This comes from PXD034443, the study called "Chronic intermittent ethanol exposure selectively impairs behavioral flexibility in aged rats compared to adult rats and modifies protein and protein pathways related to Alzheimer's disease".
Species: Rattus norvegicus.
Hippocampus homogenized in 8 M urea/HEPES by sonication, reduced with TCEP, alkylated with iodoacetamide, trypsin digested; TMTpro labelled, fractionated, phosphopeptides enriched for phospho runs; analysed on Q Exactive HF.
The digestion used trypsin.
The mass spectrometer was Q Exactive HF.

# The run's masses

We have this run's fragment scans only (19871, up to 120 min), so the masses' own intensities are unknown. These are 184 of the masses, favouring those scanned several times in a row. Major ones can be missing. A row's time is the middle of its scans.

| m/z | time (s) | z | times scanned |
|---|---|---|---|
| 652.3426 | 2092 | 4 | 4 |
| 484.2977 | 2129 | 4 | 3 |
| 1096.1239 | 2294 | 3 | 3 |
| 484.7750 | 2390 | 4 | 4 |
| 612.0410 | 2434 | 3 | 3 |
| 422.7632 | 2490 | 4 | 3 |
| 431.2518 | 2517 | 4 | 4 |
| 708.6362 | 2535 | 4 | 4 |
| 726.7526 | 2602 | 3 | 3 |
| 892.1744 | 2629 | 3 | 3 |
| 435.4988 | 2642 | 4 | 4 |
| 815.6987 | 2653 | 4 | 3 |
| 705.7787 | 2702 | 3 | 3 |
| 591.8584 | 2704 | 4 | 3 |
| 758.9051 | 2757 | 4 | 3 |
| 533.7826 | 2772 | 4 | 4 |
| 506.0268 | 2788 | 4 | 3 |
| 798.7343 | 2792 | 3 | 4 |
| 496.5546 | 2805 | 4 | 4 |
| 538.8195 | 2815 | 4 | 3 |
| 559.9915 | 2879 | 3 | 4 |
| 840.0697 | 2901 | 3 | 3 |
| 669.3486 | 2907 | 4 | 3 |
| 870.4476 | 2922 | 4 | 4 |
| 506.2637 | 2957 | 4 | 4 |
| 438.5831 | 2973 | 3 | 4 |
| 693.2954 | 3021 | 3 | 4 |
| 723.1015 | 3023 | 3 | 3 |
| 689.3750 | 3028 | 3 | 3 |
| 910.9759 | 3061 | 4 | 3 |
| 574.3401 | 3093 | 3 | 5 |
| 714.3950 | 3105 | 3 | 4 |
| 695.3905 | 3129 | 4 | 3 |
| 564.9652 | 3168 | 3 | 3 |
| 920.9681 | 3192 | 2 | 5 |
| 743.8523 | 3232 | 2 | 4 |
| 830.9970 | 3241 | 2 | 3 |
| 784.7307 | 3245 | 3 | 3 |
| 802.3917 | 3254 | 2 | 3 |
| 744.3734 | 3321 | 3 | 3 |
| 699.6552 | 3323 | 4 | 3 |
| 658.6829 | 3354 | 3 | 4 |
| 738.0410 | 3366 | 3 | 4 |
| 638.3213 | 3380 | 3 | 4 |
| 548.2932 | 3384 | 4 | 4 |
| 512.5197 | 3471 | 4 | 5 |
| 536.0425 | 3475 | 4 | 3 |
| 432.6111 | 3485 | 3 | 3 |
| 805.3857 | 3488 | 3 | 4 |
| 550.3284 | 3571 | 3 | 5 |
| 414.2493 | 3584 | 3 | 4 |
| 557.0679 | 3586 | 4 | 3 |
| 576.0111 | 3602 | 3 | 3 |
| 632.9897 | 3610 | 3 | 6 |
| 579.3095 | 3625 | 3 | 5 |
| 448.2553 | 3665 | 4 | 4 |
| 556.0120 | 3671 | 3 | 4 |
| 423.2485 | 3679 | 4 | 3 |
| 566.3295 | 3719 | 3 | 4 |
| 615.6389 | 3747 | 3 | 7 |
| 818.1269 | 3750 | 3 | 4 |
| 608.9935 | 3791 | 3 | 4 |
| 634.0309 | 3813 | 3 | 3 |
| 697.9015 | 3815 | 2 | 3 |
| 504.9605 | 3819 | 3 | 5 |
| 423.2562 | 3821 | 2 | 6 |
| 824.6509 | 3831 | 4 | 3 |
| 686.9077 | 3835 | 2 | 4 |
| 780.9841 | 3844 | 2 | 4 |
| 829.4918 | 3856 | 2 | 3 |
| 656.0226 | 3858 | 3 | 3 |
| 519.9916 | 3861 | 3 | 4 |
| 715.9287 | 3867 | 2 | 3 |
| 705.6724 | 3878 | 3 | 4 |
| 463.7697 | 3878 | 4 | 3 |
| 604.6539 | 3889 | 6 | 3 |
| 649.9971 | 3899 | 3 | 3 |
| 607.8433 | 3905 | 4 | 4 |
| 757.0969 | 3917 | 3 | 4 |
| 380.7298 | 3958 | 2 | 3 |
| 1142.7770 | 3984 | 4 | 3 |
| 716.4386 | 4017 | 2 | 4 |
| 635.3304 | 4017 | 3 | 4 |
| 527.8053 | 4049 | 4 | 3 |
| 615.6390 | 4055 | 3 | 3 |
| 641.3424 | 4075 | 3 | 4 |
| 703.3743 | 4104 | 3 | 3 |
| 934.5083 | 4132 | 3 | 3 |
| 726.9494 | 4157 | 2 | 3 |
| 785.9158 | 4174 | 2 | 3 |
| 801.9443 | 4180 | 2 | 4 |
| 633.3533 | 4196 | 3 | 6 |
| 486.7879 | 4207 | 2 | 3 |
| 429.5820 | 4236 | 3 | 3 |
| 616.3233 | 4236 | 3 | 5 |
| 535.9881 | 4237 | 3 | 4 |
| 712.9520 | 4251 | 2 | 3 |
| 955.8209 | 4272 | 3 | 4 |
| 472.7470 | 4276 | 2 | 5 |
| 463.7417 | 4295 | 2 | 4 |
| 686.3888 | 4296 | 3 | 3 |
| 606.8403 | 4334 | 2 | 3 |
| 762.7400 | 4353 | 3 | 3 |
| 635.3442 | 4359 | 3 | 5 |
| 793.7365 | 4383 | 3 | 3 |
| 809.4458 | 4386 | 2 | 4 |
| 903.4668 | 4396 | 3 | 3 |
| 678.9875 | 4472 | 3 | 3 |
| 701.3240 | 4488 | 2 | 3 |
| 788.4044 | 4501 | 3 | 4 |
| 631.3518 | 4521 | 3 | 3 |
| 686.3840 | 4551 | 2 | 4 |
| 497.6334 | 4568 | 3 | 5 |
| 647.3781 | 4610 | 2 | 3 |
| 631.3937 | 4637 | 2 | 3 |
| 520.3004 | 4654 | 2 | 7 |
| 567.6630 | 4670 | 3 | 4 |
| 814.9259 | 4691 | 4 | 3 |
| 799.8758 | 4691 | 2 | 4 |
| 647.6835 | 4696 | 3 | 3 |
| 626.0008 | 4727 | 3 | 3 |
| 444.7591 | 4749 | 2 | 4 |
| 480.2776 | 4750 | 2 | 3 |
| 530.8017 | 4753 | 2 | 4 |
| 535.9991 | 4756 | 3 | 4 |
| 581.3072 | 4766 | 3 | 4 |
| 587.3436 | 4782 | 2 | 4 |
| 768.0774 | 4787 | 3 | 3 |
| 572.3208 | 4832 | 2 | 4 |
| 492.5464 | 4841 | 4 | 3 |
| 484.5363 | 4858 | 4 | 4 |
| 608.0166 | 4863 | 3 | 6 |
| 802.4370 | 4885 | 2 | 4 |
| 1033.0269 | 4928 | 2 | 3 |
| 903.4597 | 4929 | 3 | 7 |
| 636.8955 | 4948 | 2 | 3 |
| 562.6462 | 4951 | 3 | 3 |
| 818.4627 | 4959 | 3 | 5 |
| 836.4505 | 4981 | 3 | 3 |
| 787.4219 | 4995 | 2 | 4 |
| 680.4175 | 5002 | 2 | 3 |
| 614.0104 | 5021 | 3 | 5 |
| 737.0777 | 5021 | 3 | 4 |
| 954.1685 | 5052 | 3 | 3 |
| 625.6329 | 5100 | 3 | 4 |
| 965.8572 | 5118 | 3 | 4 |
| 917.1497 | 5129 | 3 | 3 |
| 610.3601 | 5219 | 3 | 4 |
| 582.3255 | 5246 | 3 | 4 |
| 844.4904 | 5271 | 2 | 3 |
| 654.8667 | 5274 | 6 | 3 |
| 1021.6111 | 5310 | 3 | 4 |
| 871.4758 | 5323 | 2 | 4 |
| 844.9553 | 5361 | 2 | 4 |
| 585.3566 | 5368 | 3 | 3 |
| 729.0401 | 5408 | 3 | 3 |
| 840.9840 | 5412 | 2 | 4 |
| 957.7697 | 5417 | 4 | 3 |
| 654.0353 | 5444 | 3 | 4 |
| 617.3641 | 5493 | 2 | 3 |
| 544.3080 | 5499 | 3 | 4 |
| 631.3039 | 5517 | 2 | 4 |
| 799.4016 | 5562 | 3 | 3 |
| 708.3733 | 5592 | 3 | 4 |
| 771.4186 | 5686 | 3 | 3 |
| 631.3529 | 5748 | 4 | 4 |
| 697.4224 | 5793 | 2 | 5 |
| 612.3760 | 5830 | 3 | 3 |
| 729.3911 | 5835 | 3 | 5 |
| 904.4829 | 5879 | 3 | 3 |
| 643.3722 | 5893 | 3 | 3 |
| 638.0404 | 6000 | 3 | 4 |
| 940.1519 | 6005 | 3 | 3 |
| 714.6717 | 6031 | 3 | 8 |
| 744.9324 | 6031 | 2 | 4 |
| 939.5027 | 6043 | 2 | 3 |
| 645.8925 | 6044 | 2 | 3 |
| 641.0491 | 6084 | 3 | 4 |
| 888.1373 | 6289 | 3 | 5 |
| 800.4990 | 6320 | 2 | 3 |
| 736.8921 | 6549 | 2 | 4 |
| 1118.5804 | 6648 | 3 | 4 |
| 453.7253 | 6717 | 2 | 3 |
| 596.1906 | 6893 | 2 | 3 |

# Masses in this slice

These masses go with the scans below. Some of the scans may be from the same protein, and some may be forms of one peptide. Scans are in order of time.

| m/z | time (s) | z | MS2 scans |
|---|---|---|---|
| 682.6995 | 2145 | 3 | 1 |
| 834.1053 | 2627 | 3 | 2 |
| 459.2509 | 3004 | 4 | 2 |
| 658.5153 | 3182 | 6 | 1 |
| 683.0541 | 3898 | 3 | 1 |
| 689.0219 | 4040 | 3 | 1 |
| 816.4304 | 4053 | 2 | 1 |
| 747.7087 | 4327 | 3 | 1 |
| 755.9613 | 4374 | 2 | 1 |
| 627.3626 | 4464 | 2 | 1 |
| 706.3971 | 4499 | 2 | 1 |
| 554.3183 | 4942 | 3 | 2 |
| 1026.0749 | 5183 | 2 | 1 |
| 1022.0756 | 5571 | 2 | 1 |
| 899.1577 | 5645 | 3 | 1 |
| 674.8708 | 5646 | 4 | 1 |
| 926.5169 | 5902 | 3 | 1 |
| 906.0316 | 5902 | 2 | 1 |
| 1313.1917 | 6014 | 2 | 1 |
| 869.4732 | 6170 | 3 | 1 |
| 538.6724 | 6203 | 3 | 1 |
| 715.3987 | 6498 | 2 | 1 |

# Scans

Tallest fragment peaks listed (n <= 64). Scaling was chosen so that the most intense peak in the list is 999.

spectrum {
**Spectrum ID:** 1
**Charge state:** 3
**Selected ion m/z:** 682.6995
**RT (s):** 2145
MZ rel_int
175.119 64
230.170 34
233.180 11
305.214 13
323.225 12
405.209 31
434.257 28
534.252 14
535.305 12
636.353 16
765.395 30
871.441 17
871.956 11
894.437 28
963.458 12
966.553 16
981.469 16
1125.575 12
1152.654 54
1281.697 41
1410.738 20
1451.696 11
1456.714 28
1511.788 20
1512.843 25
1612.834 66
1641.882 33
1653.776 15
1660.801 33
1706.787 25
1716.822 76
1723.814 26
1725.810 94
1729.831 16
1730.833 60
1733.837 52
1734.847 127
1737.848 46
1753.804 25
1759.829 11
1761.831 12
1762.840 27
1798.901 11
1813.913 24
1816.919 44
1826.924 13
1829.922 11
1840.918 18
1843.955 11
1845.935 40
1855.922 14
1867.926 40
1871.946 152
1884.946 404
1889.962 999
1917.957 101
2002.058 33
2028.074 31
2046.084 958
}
What each peak is:
- 175.119: y(1)
- 405.209: y(3)
- 534.252: y(4)
- 966.553: y(5)
- 1152.654: y(7)
- 1281.697: y(8)
- 1410.738: y(9)
- 1511.788: y(10)
- 1612.834: y(11)
- 434.257: b(1)
- 535.305: b(2)
- 636.353: b(3)
- 765.395: b(4)
- 894.437: b(5)
- 981.469: b(6)
- 1512.843: b(8)
- 1641.882: b(9)
- 963.458: b(6)-H2O
- 2046.084: prec
- 305.214: whole tag
Rank 1: (+304.21)-ETTEESVK(+304.21)ETER
Probability correct: 0.99
Runners-up: -

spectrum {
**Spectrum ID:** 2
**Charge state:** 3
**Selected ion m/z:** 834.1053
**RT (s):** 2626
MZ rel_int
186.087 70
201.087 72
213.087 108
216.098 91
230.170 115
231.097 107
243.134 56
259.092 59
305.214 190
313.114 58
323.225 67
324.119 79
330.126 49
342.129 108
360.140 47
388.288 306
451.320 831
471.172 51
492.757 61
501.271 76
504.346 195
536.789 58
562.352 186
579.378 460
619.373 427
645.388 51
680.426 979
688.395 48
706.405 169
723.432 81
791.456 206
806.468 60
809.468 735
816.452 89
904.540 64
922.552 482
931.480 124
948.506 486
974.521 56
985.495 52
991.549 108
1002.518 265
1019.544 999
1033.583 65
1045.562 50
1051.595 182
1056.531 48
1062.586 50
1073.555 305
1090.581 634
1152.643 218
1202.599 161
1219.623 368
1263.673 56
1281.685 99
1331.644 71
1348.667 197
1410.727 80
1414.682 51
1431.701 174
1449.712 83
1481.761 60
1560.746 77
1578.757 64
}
What each peak is:
- 451.320: y(1)
- 579.378: y(2)
- 680.426: y(3)
- 809.468: y(4)
- 922.552: y(5)
- 1051.595: y(6)
- 1152.643: y(7)
- 1281.685: y(8)
- 1410.727: y(9)
- 1481.761: y(10)
- 504.346: b(2)
- 619.373: b(3)
- 706.405: b(4)
- 948.506: b(6)
- 1019.544: b(7)
- 1090.581: b(8)
- 1219.623: b(9)
- 1348.667: b(10)
- 1449.712: b(11)
- 1578.757: b(12)
- 562.352: y(2)-NH3
- 791.456: y(4)-H2O
- 904.540: y(5)-H2O
- 1033.583: y(6)-H2O
- 1263.673: y(8)-H2O
- 688.395: b(4)-H2O
- 816.452: b(5)-H2O
- 931.480: b(6)-NH3
- 1002.518: b(7)-NH3
- 501.271: b(7)-H2O²⁺
- 1073.555: b(8)-NH3
- 536.789: b(8)-H2O²⁺
- 1202.599: b(9)-NH3
- 1331.644: b(10)-NH3
- 1431.701: b(11)-H2O
- 1560.746: b(12)-H2O
- 991.549: a(7)
- 1062.586: a(8)
- 186.087: int. NA
- 201.087: int. AE
- 213.087: int. ET-H2O
- 216.098: int. SQ
- 231.097: int. ET
- 243.134: int. EL
- 259.092: int. EE
- 342.129: int. EET-H2O
- 360.140: int. EET
- 305.214: whole tag
Rank 1: (+304.21)-KADSQNAAEETELETQK(+304.21)
Probability correct: 0.85
Runners-up: K(+304.21)ADSQNAAEETELETQK(+304.21) (0.10)
Positional isomers that this scan does not fully resolve.

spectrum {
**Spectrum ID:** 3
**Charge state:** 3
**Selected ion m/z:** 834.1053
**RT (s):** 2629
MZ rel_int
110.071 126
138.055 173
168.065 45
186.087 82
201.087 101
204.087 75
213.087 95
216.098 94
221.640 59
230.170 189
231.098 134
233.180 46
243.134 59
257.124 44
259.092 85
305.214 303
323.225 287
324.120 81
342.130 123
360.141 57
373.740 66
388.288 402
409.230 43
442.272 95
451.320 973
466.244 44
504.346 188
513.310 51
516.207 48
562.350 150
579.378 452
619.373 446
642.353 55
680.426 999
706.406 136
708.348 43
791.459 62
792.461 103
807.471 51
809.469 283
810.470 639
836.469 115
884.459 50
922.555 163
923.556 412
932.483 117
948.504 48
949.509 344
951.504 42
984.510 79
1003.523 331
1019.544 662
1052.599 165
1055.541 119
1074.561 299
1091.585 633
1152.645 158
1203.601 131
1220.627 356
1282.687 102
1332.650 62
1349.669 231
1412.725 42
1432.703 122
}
The same precursor as scan 2 and at about the same time. A modification may sit on another residue here, which would move the fragments between the two sites. The peaks in common include scan 2's b(6), b(7), y(1), y(2), y(3), y(4), y(5) and y(7).
What each peak is:
- 451.320: y(1)
- 579.378: y(2)
- 680.426: y(3)
- 809.469: y(4)
- 922.555: y(5)
- 1152.645: y(7)
- 504.346: b(2)
- 619.373: b(3)
- 706.406: b(4)
- 948.504: b(6)
- 1019.544: b(7)
- 562.350: y(2)-NH3
- 791.459: y(4)-H2O
- 466.244: b(6)-NH3²⁺
- 186.087: int. NA
- 201.087: int. AE
- 213.087: int. ET-H2O
- 216.098: int. SQ
- 231.098: int. ET
- 243.134: int. EL
- 257.124: int. NAA
- 259.092: int. EE
- 342.130: int. EET-H2O
- 360.141: int. EET
- 305.214: whole tag
Rank 1: K(+304.21)ADSQNAAEETELETQK(+304.21)
Probability correct: 0.98
Runners-up: -

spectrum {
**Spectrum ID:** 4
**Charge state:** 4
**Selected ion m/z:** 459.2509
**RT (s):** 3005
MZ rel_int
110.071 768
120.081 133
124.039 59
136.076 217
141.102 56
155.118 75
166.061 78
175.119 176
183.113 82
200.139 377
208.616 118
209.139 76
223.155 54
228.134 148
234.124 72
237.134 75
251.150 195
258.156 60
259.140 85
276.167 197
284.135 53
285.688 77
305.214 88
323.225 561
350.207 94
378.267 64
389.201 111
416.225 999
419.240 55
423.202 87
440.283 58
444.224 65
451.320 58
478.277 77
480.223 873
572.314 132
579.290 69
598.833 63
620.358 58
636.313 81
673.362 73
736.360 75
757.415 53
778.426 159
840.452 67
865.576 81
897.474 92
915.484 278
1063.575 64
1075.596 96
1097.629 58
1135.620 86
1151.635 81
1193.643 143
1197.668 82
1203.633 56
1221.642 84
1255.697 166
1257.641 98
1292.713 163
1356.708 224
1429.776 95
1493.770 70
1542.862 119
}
What each peak is:
- 175.119: y(1)
- 276.167: y(2)
- 423.202: y(3)
- 480.223: y(4)
- 579.290: y(5)
- 636.313: y(6)
- 1097.629: b(7)
- 1255.697: b(9)
- 258.156: y(2)-H2O
- 259.140: y(2)-NH3
- 416.225: y(4)-CH4SO
- 572.314: y(6)-CH4SO
- 673.362: y(7)-CH4SO
- 110.071: H immonium
- 305.214: whole tag
Rank 1: (+304.21)-NLLHVTDTGVGM(+15.99)TR
Probability correct: 0.99
Runners-up: -

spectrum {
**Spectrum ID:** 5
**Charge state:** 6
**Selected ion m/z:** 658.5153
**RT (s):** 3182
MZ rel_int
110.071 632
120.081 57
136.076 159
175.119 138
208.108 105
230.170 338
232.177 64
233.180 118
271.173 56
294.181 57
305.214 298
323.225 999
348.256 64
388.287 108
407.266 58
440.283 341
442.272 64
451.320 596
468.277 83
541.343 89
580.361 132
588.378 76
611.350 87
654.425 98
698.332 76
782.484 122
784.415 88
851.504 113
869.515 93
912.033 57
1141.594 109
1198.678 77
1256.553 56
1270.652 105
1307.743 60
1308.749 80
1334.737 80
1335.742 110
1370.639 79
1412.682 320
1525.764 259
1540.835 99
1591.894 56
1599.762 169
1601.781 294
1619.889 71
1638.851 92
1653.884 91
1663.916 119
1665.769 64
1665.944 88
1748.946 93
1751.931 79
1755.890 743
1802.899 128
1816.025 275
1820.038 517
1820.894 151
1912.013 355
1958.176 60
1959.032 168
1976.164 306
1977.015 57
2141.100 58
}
What each peak is: none made
Rank 1: unidentified

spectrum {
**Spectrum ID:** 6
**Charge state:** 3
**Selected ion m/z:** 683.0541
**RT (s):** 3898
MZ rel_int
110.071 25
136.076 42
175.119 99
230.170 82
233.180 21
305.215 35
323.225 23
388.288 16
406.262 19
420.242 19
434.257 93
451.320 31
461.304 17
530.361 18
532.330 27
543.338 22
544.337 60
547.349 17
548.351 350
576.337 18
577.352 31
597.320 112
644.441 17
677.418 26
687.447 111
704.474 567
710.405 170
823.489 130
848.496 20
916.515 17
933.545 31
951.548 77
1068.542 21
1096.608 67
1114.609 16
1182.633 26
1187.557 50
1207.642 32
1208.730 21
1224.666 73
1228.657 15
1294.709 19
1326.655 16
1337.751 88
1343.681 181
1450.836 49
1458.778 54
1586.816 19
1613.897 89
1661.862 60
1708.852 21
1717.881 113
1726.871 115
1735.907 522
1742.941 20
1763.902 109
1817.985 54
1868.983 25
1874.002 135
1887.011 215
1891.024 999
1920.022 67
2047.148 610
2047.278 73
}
What each peak is:
- 175.119: y(1)
- 704.474: y(3)
- 933.545: y(5)
- 1096.608: y(6)
- 1224.666: y(7)
- 1337.751: y(8)
- 1450.836: y(9)
- 1613.897: y(10)
- 434.257: b(1)
- 597.320: b(2)
- 710.405: b(3)
- 823.489: b(4)
- 951.548: b(5)
- 1114.609: b(6)
- 1228.657: b(7)
- 1343.681: b(8)
- 687.447: y(3)-NH3
- 916.515: y(5)-NH3
- 1207.642: y(7)-NH3
- 1326.655: b(8)-NH3
- 406.262: a(1)
- 2047.148: prec
- 136.076: Y immonium
- 305.215: whole tag
Rank 1: (+304.21)-EYLLQYNDPK(+304.21)R
Probability correct: 0.99
Runners-up: -

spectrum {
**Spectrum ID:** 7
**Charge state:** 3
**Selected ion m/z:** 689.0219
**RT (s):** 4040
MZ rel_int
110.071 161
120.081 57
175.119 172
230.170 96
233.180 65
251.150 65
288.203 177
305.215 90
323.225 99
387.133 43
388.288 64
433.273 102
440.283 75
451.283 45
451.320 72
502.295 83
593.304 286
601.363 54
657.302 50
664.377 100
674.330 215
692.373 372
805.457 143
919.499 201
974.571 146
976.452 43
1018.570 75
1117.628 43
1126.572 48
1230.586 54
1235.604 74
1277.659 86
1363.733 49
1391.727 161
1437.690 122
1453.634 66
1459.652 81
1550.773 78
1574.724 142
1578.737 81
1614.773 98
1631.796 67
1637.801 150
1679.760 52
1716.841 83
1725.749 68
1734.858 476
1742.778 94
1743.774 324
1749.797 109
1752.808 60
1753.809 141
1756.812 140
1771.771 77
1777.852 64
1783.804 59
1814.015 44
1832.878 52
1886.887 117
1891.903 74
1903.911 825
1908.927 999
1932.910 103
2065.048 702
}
What each peak is:
- 175.119: y(1)
- 288.203: y(2)
- 674.330: y(5)
- 1631.796: y(9)
- 1391.727: b(5)
- 1777.852: b(8)
- 657.302: y(5)-NH3
- 1614.773: y(9)-NH3
- 1363.733: a(5)
- 2065.048: prec
- 120.081: F immonium
- 305.215: whole tag
Rank 1: (+304.21)-EW(+31.99)C(+57.02)FK(+304.21)PC(+57.02)EIR
Probability correct: 0.40
Runners-up: -

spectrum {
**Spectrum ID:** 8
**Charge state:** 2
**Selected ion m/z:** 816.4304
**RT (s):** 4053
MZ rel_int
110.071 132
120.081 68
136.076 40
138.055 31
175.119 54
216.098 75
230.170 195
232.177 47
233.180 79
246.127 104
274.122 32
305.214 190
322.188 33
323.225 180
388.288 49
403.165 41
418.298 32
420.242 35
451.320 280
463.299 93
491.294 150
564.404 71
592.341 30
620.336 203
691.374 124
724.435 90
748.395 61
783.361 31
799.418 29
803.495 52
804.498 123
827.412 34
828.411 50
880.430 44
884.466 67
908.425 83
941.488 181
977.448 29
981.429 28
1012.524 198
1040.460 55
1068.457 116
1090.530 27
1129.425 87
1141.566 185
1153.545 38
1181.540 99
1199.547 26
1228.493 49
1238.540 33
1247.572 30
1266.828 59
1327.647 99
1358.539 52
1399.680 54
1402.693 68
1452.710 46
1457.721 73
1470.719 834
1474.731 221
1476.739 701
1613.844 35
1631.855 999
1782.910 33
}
What each peak is:
- 451.320: y(1)
- 564.404: y(2)
- 724.435: y(3)
- 884.466: y(4)
- 941.488: y(5)
- 1012.524: y(6)
- 1141.566: y(7)
- 491.294: b(1)
- 620.336: b(2)
- 691.374: b(3)
- 748.395: b(4)
- 908.425: b(5)
- 1068.457: b(6)
- 1181.540: b(7)
- 463.299: a(1)
- 592.341: a(2)
- 880.430: a(5)
- 1040.460: a(6)
- 1153.545: a(7)
- 1631.855: prec
- 305.214: whole tag
Rank 1: (+304.21)-WEAGC(+57.02)C(+57.02)LK(+304.21)
Probability correct: 0.99
Runners-up: -

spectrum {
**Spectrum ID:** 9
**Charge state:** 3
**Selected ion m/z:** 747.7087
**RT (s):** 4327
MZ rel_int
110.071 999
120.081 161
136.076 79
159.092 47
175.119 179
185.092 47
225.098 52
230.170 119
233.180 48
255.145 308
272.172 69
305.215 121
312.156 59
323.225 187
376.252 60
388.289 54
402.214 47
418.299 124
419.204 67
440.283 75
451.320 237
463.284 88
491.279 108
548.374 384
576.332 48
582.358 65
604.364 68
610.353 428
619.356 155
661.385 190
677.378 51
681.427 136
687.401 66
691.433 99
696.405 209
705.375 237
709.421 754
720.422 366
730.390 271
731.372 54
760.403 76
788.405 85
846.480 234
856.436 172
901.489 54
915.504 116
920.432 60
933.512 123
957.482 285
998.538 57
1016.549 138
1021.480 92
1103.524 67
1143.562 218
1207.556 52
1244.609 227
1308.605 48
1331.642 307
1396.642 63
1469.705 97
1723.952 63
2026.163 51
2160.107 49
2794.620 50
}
What each peak is:
- 175.119: y(1)
- 760.403: y(6)
- 920.432: y(7)
- 1021.480: y(8)
- 1207.556: y(9)
- 1308.605: y(10)
- 463.284: b(2)
- 610.353: b(3)
- 709.421: b(4)
- 846.480: b(5)
- 933.512: b(6)
- 696.405: y(6)-CH4SO
- 856.436: y(7)-CH4SO
- 957.482: y(8)-CH4SO
- 1143.562: y(9)-CH4SO
- 1244.609: y(10)-CH4SO
- 1331.642: y(11)-CH4SO
- 915.504: b(6)-H2O
- 1016.549: b(7)-H2O
- 582.358: a(3)
- 681.427: a(4)
- 110.071: H immonium
- 120.081: F immonium
- 159.092: W immonium
- 305.215: whole tag
Rank 1: (+304.21)-GTFVHSTWTC(+57.02)PM(+15.99)EVLR
Probability correct: 0.99
Runners-up: -

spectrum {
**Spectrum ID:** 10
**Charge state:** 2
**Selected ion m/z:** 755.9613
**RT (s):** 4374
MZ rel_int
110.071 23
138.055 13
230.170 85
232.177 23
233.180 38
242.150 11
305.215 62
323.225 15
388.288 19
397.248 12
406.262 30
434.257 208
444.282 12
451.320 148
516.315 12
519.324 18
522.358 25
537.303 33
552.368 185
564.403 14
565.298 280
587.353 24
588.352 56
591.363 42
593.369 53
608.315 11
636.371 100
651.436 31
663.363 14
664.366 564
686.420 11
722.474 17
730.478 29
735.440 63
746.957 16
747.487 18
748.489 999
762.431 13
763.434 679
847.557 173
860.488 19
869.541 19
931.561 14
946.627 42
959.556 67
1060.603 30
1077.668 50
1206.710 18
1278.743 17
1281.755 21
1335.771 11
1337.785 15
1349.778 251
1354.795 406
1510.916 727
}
What each peak is:
- 451.320: y(1)
- 552.368: y(2)
- 651.436: y(3)
- 748.489: y(4)
- 847.557: y(5)
- 946.627: y(6)
- 1077.668: y(7)
- 434.257: b(1)
- 565.298: b(2)
- 664.366: b(3)
- 763.434: b(4)
- 860.488: b(5)
- 959.556: b(6)
- 1060.603: b(7)
- 730.478: y(4)-H2O
- 406.262: a(1)
- 537.303: a(2)
- 636.371: a(3)
- 735.440: a(4)
- 931.561: a(6)
- 746.957: prec-H2O²⁺
- 1510.916: prec
- 397.248: int. VPVT
- 305.215: whole tag
Rank 1: (+304.21)-EMVVPVTK(+304.21)
Probability correct: 0.99
Runners-up: -

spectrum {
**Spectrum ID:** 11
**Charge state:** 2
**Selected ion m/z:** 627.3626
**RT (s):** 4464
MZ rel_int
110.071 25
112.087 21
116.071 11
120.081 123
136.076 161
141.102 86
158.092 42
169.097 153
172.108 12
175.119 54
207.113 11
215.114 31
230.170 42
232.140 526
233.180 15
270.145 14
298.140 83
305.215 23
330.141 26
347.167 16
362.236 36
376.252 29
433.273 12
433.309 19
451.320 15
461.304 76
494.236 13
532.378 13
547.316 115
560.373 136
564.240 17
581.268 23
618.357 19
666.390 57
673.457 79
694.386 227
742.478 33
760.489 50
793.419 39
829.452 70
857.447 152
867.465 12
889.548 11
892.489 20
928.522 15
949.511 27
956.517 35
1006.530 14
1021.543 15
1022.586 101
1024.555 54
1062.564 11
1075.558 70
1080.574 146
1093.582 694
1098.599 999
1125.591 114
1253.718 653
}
What each peak is:
- 175.119: y(1)
- 232.140: y(2)
- 347.167: y(3)
- 494.236: y(4)
- 581.268: y(5)
- 793.419: y(7)
- 892.489: y(8)
- 362.236: b(1)
- 461.304: b(2)
- 560.373: b(3)
- 673.457: b(4)
- 760.489: b(5)
- 1022.586: b(7)
- 158.092: y(1)-NH3
- 215.114: y(2)-NH3
- 330.141: y(3)-NH3
- 564.240: y(5)-NH3
- 742.478: b(5)-H2O
- 889.548: b(6)-H2O
- 433.309: a(2)
- 532.378: a(3)
- 618.357: prec-H2O²⁺
- 1253.718: prec
- 112.087: R-NH3 immonium
- 120.081: F immonium
- 305.215: whole tag
Rank 1: (+304.21)-GVVISFDGR
Probability correct: 0.99
Runners-up: -

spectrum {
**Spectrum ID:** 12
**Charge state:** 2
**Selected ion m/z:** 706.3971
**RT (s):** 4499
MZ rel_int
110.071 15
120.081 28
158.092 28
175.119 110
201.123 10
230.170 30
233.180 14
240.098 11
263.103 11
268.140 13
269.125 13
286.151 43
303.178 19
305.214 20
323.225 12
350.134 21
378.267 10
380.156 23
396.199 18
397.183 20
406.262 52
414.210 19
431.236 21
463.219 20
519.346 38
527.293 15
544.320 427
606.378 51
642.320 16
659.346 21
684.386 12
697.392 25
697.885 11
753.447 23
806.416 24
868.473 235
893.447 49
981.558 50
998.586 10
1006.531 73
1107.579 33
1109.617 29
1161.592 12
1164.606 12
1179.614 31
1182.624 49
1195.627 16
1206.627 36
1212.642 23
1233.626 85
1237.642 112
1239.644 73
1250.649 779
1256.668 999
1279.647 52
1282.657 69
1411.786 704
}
What each peak is:
- 175.119: y(1)
- 303.178: y(2)
- 431.236: y(3)
- 544.320: y(4)
- 659.346: y(5)
- 806.416: y(6)
- 893.447: y(7)
- 1006.531: y(8)
- 406.262: b(1)
- 519.346: b(2)
- 606.378: b(3)
- 753.447: b(4)
- 868.473: b(5)
- 981.558: b(6)
- 1109.617: b(7)
- 158.092: y(1)-NH3
- 286.151: y(2)-NH3
- 414.210: y(3)-NH3
- 527.293: y(4)-NH3
- 642.320: y(5)-NH3
- 378.267: a(1)
- 697.392: prec-H2O²⁺
- 697.885: prec-NH3²⁺
- 1411.786: prec
- 350.134: int. SFD
- 463.219: int. LSFD
- 120.081: F immonium
- 305.214: whole tag
Rank 1: (+304.21)-TLSFDLQQR
Probability correct: 0.99
Runners-up: -

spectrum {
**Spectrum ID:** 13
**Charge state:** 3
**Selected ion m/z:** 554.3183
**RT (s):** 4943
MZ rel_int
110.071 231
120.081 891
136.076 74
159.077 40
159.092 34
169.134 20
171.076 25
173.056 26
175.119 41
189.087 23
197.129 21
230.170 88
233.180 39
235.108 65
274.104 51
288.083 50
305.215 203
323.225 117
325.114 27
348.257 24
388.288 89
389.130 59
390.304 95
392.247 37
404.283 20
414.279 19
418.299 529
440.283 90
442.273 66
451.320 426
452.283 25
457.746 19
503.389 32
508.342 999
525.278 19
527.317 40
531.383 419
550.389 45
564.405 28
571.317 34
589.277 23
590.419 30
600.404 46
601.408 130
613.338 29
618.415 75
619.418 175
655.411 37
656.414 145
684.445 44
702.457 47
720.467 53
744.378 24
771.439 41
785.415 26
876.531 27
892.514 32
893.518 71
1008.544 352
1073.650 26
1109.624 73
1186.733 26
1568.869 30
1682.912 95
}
What each peak is:
- 451.320: y(1)
- 508.342: y(2)
- 655.411: y(3)
- 418.299: b(1)
- 531.383: b(2)
- 618.415: b(3)
- 600.404: b(3)-H2O
- 390.304: a(1)
- 503.389: a(2)
- 590.419: a(3)
- 159.077: int. TG
- 171.076: int. ST-H2O
- 173.056: int. GD
- 189.087: int. ST
- 274.104: int. TGD
- 288.083: int. GDD
- 389.130: int. TGDD
- 120.081: F immonium
- 305.215: whole tag
Rank 1: (+304.21)-LLSTGDDFGK(+304.21)
Probability correct: 0.99
Runners-up: -

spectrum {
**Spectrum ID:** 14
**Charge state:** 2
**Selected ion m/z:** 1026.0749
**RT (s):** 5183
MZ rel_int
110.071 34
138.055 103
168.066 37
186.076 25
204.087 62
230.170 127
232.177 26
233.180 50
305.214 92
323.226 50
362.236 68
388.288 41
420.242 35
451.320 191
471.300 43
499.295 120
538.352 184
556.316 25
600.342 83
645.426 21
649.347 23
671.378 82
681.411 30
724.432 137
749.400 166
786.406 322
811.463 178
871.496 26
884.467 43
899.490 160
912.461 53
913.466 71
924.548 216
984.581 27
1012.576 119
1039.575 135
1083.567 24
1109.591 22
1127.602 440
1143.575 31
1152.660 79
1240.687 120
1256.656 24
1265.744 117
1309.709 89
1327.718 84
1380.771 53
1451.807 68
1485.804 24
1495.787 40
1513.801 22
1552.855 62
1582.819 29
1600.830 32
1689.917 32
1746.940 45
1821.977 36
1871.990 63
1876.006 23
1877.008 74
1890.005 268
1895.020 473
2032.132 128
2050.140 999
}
What each peak is:
- 451.320: y(1)
- 538.352: y(2)
- 724.432: y(3)
- 811.463: y(4)
- 924.548: y(5)
- 1039.575: y(6)
- 1152.660: y(7)
- 1265.744: y(8)
- 1380.771: y(9)
- 1451.807: y(10)
- 1552.855: y(11)
- 1689.917: y(12)
- 362.236: b(1)
- 499.295: b(2)
- 600.342: b(3)
- 671.378: b(4)
- 786.406: b(5)
- 899.490: b(6)
- 1012.576: b(7)
- 1127.602: b(8)
- 1240.687: b(9)
- 1327.718: b(10)
- 1513.801: b(11)
- 1600.830: b(12)
- 1109.591: b(8)-H2O
- 1309.709: b(10)-H2O
- 1495.787: b(11)-H2O
- 1582.819: b(12)-H2O
- 471.300: a(2)
- 871.496: a(6)
- 984.581: a(7)
- 1485.804: a(11)
- 110.071: H immonium
- 305.214: whole tag
Rank 1: (+304.21)-GHTADLLDLSWSK(+304.21)
Probability correct: 0.99
Runners-up: -

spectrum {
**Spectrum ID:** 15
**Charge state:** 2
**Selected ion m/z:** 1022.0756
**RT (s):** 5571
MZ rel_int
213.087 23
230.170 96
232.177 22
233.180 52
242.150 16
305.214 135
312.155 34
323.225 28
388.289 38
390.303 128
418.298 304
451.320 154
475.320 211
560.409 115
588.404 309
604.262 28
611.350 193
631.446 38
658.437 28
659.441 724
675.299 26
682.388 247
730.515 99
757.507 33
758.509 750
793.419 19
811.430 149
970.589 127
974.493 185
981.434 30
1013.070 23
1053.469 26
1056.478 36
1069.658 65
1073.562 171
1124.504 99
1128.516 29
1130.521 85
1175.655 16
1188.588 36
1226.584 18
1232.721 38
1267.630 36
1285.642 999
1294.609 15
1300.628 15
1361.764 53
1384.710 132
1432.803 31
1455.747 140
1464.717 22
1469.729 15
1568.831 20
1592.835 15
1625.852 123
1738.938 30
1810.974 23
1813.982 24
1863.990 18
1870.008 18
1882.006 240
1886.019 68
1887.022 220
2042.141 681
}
What each peak is:
- 451.320: y(1)
- 611.350: y(2)
- 682.388: y(3)
- 811.430: y(4)
- 974.493: y(5)
- 1073.562: y(6)
- 1188.588: y(7)
- 1285.642: y(8)
- 1384.710: y(9)
- 1455.747: y(10)
- 1568.831: y(11)
- 1625.852: y(12)
- 418.298: b(1)
- 475.320: b(2)
- 588.404: b(3)
- 659.441: b(4)
- 758.509: b(5)
- 970.589: b(7)
- 1069.658: b(8)
- 1232.721: b(9)
- 1361.764: b(10)
- 1432.803: b(11)
- 1592.835: b(12)
- 793.419: y(4)-H2O
- 1267.630: y(8)-H2O
- 390.303: a(1)
- 560.409: a(3)
- 631.446: a(4)
- 730.515: a(5)
- 1013.070: prec-H2O²⁺
- 213.087: int. PD
- 242.150: int. GIA
- 312.155: int. VPD
- 604.262: int. PDVYE
- 675.299: int. PDVYEA
- 305.214: whole tag
Rank 1: (+304.21)-IGIAVPDVYEAC(+57.02)K(+304.21)
Probability correct: 0.99
Runners-up: -

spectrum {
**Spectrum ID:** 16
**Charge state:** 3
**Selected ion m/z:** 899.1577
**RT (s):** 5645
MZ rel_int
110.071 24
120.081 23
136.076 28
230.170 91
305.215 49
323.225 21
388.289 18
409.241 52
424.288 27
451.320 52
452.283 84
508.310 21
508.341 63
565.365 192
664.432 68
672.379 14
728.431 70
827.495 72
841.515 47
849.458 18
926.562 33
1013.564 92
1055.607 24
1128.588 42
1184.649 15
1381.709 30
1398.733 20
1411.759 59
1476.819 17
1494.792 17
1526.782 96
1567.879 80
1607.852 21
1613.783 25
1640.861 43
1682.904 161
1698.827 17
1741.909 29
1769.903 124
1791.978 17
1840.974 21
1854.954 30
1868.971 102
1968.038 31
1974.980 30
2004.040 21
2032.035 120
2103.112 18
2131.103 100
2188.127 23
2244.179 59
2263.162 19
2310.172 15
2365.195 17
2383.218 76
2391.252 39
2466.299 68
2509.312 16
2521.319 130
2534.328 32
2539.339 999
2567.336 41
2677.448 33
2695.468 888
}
What each peak is:
- 451.320: y(1)
- 508.341: y(2)
- 664.432: y(4)
- 827.495: y(5)
- 926.562: y(6)
- 1055.607: y(7)
- 1184.649: y(8)
- 1567.879: y(11)
- 1682.904: y(12)
- 1854.954: y(14)
- 1968.038: y(15)
- 2244.179: y(17)
- 452.283: b(1)
- 565.365: b(2)
- 728.431: b(3)
- 841.515: b(4)
- 1013.564: b(6)
- 1128.588: b(7)
- 1398.733: b(9)
- 1640.861: b(11)
- 1769.903: b(12)
- 1868.971: b(13)
- 2032.035: b(14)
- 2131.103: b(15)
- 2188.127: b(16)
- 1381.709: b(9)-NH3
- 1494.792: b(10)-NH3
- 424.288: a(1)
- 1741.909: a(12)
- 1840.974: a(13)
- 2004.040: a(14)
- 2103.112: a(15)
- 2695.468: prec
- 120.081: F immonium
- 136.076: Y immonium
- 305.215: whole tag
Rank 1: (+304.21)-FLYLGDDRNIEEVYVGGK(+304.21)
Probability correct: 0.99
Runners-up: -

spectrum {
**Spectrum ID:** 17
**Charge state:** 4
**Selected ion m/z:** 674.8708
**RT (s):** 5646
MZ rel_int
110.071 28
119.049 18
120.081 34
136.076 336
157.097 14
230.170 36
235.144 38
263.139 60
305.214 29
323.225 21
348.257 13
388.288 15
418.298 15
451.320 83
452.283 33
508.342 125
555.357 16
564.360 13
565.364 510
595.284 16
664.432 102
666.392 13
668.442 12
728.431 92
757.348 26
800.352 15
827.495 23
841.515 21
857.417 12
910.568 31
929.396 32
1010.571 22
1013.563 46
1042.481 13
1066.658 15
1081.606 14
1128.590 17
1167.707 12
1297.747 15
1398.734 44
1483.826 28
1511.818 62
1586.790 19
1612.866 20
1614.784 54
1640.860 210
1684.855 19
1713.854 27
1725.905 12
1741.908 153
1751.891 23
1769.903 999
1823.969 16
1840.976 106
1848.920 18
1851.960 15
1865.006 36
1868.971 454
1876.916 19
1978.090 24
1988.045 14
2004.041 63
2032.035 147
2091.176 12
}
What each peak is:
- 451.320: y(1)
- 508.342: y(2)
- 664.432: y(4)
- 827.495: y(5)
- 452.283: b(1)
- 565.364: b(2)
- 728.431: b(3)
- 841.515: b(4)
- 1013.563: b(6)
- 1128.590: b(7)
- 1398.734: b(9)
- 1511.818: b(10)
- 1640.860: b(11)
- 1769.903: b(12)
- 1868.971: b(13)
- 2032.035: b(14)
- 1751.891: b(12)-H2O
- 1851.960: b(13)-NH3
- 1483.826: a(10)
- 1612.866: a(11)
- 1741.908: a(12)
- 1840.976: a(13)
- 2004.041: a(14)
- 157.097: int. VG
- 235.144: int. VY-CO
- 263.139: int. VY
- 120.081: F immonium
- 136.076: Y immonium
- 305.214: whole tag
Rank 1: (+304.21)-FLYLGDDRNIEEVYVGGK(+304.21) at M+1
Probability correct: 0.99
Runners-up: -

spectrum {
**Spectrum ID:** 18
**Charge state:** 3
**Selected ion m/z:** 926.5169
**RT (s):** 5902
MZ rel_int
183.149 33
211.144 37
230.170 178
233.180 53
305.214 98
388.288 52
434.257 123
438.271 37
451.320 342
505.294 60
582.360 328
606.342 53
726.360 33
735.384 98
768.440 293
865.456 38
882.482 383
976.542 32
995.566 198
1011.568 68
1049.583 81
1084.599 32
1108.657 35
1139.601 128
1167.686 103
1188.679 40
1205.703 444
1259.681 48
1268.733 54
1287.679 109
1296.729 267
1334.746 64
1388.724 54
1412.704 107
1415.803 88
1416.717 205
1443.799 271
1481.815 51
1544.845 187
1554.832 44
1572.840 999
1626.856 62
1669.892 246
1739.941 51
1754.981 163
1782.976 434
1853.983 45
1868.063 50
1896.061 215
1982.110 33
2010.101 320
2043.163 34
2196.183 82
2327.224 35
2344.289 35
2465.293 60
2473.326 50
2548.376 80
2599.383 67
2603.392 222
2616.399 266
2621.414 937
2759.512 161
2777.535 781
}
What each peak is:
- 451.320: y(1)
- 582.360: y(2)
- 768.440: y(3)
- 882.482: y(4)
- 995.566: y(5)
- 1108.657: y(6)
- 1205.703: y(7)
- 1334.746: y(8)
- 1481.815: y(9)
- 2043.163: y(11)
- 2344.289: y(14)
- 434.257: b(1)
- 505.294: b(2)
- 606.342: b(3)
- 735.384: b(4)
- 1167.686: b(5)
- 1296.729: b(6)
- 1443.799: b(7)
- 1572.840: b(8)
- 1669.892: b(9)
- 1782.976: b(10)
- 1896.061: b(11)
- 2010.101: b(12)
- 2196.183: b(13)
- 2327.224: b(14)
- 865.456: y(4)-NH3
- 1188.679: y(7)-NH3
- 1554.832: b(8)-H2O
- 1268.733: a(6)
- 1415.803: a(7)
- 1544.845: a(8)
- 1754.981: a(10)
- 1868.063: a(11)
- 1982.110: a(12)
- 2777.535: prec
- 183.149: int. PL-CO
- 211.144: int. PL
- 438.271: int. PLLN
- 305.214: whole tag
Rank 1: (+304.21)-EATEK(+304.21)EFEPLLNWMK(+304.21)
Probability correct: 0.99
Runners-up: -

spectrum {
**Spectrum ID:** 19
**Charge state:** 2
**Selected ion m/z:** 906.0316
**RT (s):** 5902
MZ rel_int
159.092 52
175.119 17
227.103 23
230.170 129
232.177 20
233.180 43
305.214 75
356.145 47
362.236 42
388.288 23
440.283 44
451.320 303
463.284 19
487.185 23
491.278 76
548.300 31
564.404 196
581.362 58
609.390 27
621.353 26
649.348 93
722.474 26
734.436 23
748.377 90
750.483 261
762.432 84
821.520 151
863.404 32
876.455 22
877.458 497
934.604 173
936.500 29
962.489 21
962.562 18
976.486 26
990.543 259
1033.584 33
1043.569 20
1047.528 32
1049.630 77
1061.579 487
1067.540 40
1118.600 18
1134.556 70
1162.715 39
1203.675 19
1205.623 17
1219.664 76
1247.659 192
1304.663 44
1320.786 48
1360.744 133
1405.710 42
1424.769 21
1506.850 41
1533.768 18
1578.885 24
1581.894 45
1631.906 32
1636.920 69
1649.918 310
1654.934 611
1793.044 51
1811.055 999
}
What each peak is:
- 451.320: y(1)
- 564.404: y(2)
- 750.483: y(3)
- 821.520: y(4)
- 934.604: y(5)
- 1049.630: y(6)
- 1162.715: y(7)
- 1320.786: y(9)
- 362.236: b(1)
- 491.278: b(2)
- 548.300: b(3)
- 649.348: b(4)
- 762.432: b(5)
- 877.458: b(6)
- 990.543: b(7)
- 1061.579: b(8)
- 1247.659: b(9)
- 1360.744: b(10)
- 1043.569: b(8)-H2O
- 463.284: a(2)
- 621.353: a(4)
- 734.436: a(5)
- 1033.584: a(8)
- 1219.664: a(9)
- 1811.055: prec
- 159.092: W immonium
- 305.214: whole tag
Rank 1: (+304.21)-GEGTLDLAWLK(+304.21)
Probability correct: 0.99
Runners-up: -
Probably mixed in: (+304.21)-IYPEEMIQTGISAIDGMNSIAR, charge 3, m/z 905.13; its peaks: y(1) 175.119, b(2) 581.362, y(7) 748.377, y(8) 863.404, b(5) 936.500, y(9) 976.486, y(10) 1047.528, b(6) 1067.540, y(11) 1134.556, y(13) 1304.663, y(14) 1405.710, y(15) 1533.768

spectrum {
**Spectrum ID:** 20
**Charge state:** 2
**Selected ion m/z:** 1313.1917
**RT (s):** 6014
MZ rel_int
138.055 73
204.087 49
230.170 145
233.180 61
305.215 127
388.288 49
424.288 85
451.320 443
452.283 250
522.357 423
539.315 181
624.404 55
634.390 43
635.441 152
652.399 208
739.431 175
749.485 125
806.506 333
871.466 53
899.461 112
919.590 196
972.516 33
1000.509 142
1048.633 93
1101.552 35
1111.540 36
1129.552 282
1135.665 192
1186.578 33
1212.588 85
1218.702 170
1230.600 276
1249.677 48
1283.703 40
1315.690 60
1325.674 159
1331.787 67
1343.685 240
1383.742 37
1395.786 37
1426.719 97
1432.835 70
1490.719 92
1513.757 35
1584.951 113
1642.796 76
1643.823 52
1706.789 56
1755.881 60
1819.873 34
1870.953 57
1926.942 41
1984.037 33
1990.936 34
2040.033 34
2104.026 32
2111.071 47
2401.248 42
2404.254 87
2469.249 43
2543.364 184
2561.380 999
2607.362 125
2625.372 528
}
What each peak is:
- 451.320: y(1)
- 522.357: y(2)
- 635.441: y(3)
- 749.485: y(4)
- 806.506: y(5)
- 919.590: y(6)
- 1048.633: y(7)
- 1135.665: y(8)
- 1395.786: y(10)
- 452.283: b(1)
- 539.315: b(2)
- 652.399: b(3)
- 739.431: b(4)
- 899.461: b(5)
- 1000.509: b(6)
- 1129.552: b(7)
- 1230.600: b(8)
- 1343.685: b(9)
- 1490.719: b(10)
- 1706.789: b(12)
- 1819.873: b(13)
- 1990.936: b(15)
- 2104.026: b(16)
- 1218.702: y(9)-CH4SO
- 1331.787: y(10)-CH4SO
- 1432.835: y(11)-CH4SO
- 634.390: b(3)-H2O
- 1111.540: b(7)-H2O
- 1212.588: b(8)-H2O
- 1325.674: b(9)-H2O
- 1426.719: b(10)-CH4SO
- 1513.757: b(11)-CH4SO
- 1642.796: b(12)-CH4SO
- 1755.881: b(13)-CH4SO
- 1926.942: b(15)-CH4SO
- 2040.033: b(16)-CH4SO
- 2111.071: b(17)-CH4SO
- 424.288: a(1)
- 624.404: a(3)
- 871.466: a(5)
- 972.516: a(6)
- 1101.552: a(7)
- 1315.690: a(9)
- 2625.372: prec
- 305.215: whole tag
Rank 1: (+304.21)-FSLSC(+57.02)TETLM(+15.99)SELGNIAK(+304.21)
Probability correct: 0.99
Runners-up: -

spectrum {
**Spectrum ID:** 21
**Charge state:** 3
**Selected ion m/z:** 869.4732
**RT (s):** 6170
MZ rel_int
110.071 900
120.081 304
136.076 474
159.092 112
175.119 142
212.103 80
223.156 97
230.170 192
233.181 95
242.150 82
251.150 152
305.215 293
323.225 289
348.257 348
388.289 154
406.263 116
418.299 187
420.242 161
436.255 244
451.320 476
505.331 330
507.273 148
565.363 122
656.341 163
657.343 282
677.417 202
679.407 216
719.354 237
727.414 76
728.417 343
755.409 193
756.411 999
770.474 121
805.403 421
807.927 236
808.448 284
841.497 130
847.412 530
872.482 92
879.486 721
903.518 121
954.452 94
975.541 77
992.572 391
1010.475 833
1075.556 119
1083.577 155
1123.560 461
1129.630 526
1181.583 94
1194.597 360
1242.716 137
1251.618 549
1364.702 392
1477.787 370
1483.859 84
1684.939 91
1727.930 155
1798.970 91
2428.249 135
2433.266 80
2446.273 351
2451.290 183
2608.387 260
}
What each peak is:
- 451.320: y(1)
- 565.363: y(2)
- 679.407: y(3)
- 808.448: y(4)
- 879.486: y(5)
- 992.572: y(6)
- 1129.630: y(7)
- 1242.716: y(8)
- 1483.859: y(11)
- 420.242: b(1)
- 507.273: b(2)
- 719.354: b(4)
- 847.412: b(5)
- 1010.475: b(6)
- 1123.560: b(7)
- 1194.597: b(8)
- 1251.618: b(9)
- 1364.702: b(10)
- 1477.787: b(11)
- 807.927: b(12)²⁺
- 1727.930: b(13)
- 1798.970: b(14)
- 975.541: y(6)-NH3
- 223.156: int. LH-CO
- 242.150: int. LAG
- 251.150: int. LH
- 110.071: H immonium
- 136.076: Y immonium
- 305.215: whole tag
Rank 1: (+304.21)-DSPDQYLAGLLHLAENNK(+304.21)
Probability correct: 0.99
Runners-up: -

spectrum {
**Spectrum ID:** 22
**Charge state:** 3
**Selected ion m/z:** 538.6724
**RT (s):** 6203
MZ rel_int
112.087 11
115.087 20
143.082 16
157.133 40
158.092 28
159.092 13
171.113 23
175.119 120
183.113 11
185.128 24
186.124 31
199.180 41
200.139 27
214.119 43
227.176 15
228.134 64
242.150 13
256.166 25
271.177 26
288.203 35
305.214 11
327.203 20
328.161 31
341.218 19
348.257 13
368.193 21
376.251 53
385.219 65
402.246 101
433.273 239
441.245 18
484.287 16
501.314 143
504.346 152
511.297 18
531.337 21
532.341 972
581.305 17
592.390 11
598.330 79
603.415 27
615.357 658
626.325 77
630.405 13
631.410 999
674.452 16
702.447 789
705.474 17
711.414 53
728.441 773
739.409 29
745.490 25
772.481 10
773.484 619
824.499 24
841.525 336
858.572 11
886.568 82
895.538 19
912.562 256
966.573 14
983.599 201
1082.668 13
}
What each peak is:
- 175.119: y(1)
- 288.203: y(2)
- 402.246: y(3)
- 501.314: y(4)
- 615.357: y(5)
- 728.441: y(6)
- 841.525: y(7)
- 912.562: y(8)
- 983.599: y(9)
- 1082.668: y(10)
- 376.251: b(1)
- 433.273: b(2)
- 532.341: b(3)
- 631.410: b(4)
- 702.447: b(5)
- 773.484: b(6)
- 886.568: b(7)
- 158.092: y(1)-NH3
- 271.177: y(2)-NH3
- 385.219: y(3)-NH3
- 484.287: y(4)-NH3
- 598.330: y(5)-NH3
- 711.414: y(6)-NH3
- 824.499: y(7)-NH3
- 895.538: y(8)-NH3
- 966.573: y(9)-NH3
- 348.257: a(1)
- 504.346: a(3)
- 603.415: a(4)
- 674.452: a(5)
- 745.490: a(6)
- 858.572: a(7)
- 115.087: int. AA-CO
- 143.082: int. AA
- 157.133: int. AL-CO
- 171.113: int. VA
- 185.128: int. AL
- 186.124: int. NV-CO
- 199.180: int. LL-CO
- 200.139: int. LN-CO
- 214.119: int. NV
- 227.176: int. LL
- 228.134: int. LN
- 242.150: int. VAA
- 256.166: int. GVV
- 327.203: int. LNV
- 328.161: int. NVN
- 341.218: int. LLN
- 441.245: int. LNVN
- 112.087: R-NH3 immonium
- 305.214: whole tag
Rank 1: (+304.21)-AGVVAALLNVNLR
Probability correct: 0.99
Runners-up: -

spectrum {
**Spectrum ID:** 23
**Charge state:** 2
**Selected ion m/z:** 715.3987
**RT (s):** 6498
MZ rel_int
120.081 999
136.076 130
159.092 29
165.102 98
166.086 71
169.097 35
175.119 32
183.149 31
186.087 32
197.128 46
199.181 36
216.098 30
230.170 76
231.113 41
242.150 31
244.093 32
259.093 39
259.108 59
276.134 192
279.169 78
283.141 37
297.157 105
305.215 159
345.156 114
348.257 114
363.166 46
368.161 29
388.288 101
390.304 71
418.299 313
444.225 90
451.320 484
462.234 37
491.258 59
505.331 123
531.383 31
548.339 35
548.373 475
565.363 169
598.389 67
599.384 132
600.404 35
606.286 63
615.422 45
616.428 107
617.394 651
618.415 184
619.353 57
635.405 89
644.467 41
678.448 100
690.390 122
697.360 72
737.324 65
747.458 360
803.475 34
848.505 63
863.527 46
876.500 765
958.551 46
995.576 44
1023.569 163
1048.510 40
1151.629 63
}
What each peak is:
- 166.086: y(1)
- 279.169: y(2)
- 418.299: b(1)
- 505.331: b(2)
- 618.415: b(3)
- 747.458: b(4)
- 876.500: b(5)
- 1023.569: b(6)
- 1151.629: b(7)
- 600.404: b(3)-H2O
- 390.304: a(1)
- 848.505: a(5)
- 995.576: a(6)
- 120.081: F immonium
- 305.215: whole tag
Rank 1: (+304.21)-LSLEEFQLF
Probability correct: 0.99
Runners-up: -

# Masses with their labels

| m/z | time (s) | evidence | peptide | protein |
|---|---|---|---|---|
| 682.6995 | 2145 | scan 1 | (+304.21)-ETTEESVK(+304.21)ETER | Gda |
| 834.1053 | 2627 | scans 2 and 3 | K(+304.21)ADSQNAAEETELETQK(+304.21) | Wdr44 |
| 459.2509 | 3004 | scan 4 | (+304.21)-NLLHVTDTGVGM(+15.99)TR | Hsp90b1 |
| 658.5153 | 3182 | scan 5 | not assigned | - |
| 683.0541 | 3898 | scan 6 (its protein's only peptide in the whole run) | (+304.21)-EYLLQYNDPK(+304.21)R | Ndufb4 (rests on one peptide) |
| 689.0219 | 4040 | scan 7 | (+304.21)-EW(+31.99)C(+57.02)FK(+304.21)PC(+57.02)EIR (only a guess) | Gda, if the peptide is right |
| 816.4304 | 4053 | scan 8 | (+304.21)-WEAGC(+57.02)C(+57.02)LK(+304.21) | Tatdn1 |
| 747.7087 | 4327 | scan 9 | (+304.21)-GTFVHSTWTC(+57.02)PM(+15.99)EVLR | Gda |
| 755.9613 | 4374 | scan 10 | (+304.21)-EMVVPVTK(+304.21) | Eml1 |
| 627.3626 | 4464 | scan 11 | (+304.21)-GVVISFDGR | Pgm2 |
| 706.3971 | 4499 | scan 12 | (+304.21)-TLSFDLQQR | Necab2 |
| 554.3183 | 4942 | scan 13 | (+304.21)-LLSTGDDFGK(+304.21) | Eml1 |
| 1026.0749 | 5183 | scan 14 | (+304.21)-GHTADLLDLSWSK(+304.21) | Wdr44 |
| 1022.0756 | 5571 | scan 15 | (+304.21)-IGIAVPDVYEAC(+57.02)K(+304.21) | Glo1 |
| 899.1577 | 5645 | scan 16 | (+304.21)-FLYLGDDRNIEEVYVGGK(+304.21) | Gda |
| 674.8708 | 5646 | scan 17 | (+304.21)-FLYLGDDRNIEEVYVGGK(+304.21) at M+1 | Gda |
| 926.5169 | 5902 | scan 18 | (+304.21)-EATEK(+304.21)EFEPLLNWMK(+304.21) | Hsp90b1 |
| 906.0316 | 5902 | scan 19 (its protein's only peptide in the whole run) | (+304.21)-GEGTLDLAWLK(+304.21) | Plxna4 (rests on one peptide) |
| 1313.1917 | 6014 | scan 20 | (+304.21)-FSLSC(+57.02)TETLM(+15.99)SELGNIAK(+304.21) | Gda |
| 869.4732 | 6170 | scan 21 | (+304.21)-DSPDQYLAGLLHLAENNK(+304.21) | Tatdn1 |
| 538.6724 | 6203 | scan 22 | (+304.21)-AGVVAALLNVNLR | Slc27a1 |
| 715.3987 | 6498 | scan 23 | (+304.21)-LSLEEFQLF | Necab2 |

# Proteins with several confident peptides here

- Scans 1, 9, 16, 17 and 20: 4 peptides of Guanine deaminase (Gda, Q9WTT6). These scans cover residues 15-30, 182-193, 214-231 and 428-445 of its 454 residues. Scan 7 may belong here too.
- Scans 2, 3 and 14: 2 peptides of WD repeat-containing protein 44 (Wdr44, Q9R037). These scans cover residues 113-129 and 600-612 of its 908 residues.
- Scans 4 and 18: 2 peptides of Endoplasmin (Hsp90b1, Q66HD0). These scans cover residues 143-156 and 609-623 of its 804 residues.
- Scans 8 and 21: 2 peptides of Deoxyribonuclease TATDN1 (Tatdn1, A0A8I6AHP3). These scans cover residues 87-104 and 248-255 of its 295 residues.
- Scans 10 and 13: 2 peptides of Echinoderm microtubule-associated protein-like 1 (Eml1, Q4V8C3). These scans cover residues 120-127 and 752-761 of its 814 residues.
- Scans 12 and 23: 2 peptides of N-terminal EF-hand calcium-binding protein 2 (Necab2, F1LQY6). These scans cover residues 83-91 and 269-277 of its 389 residues.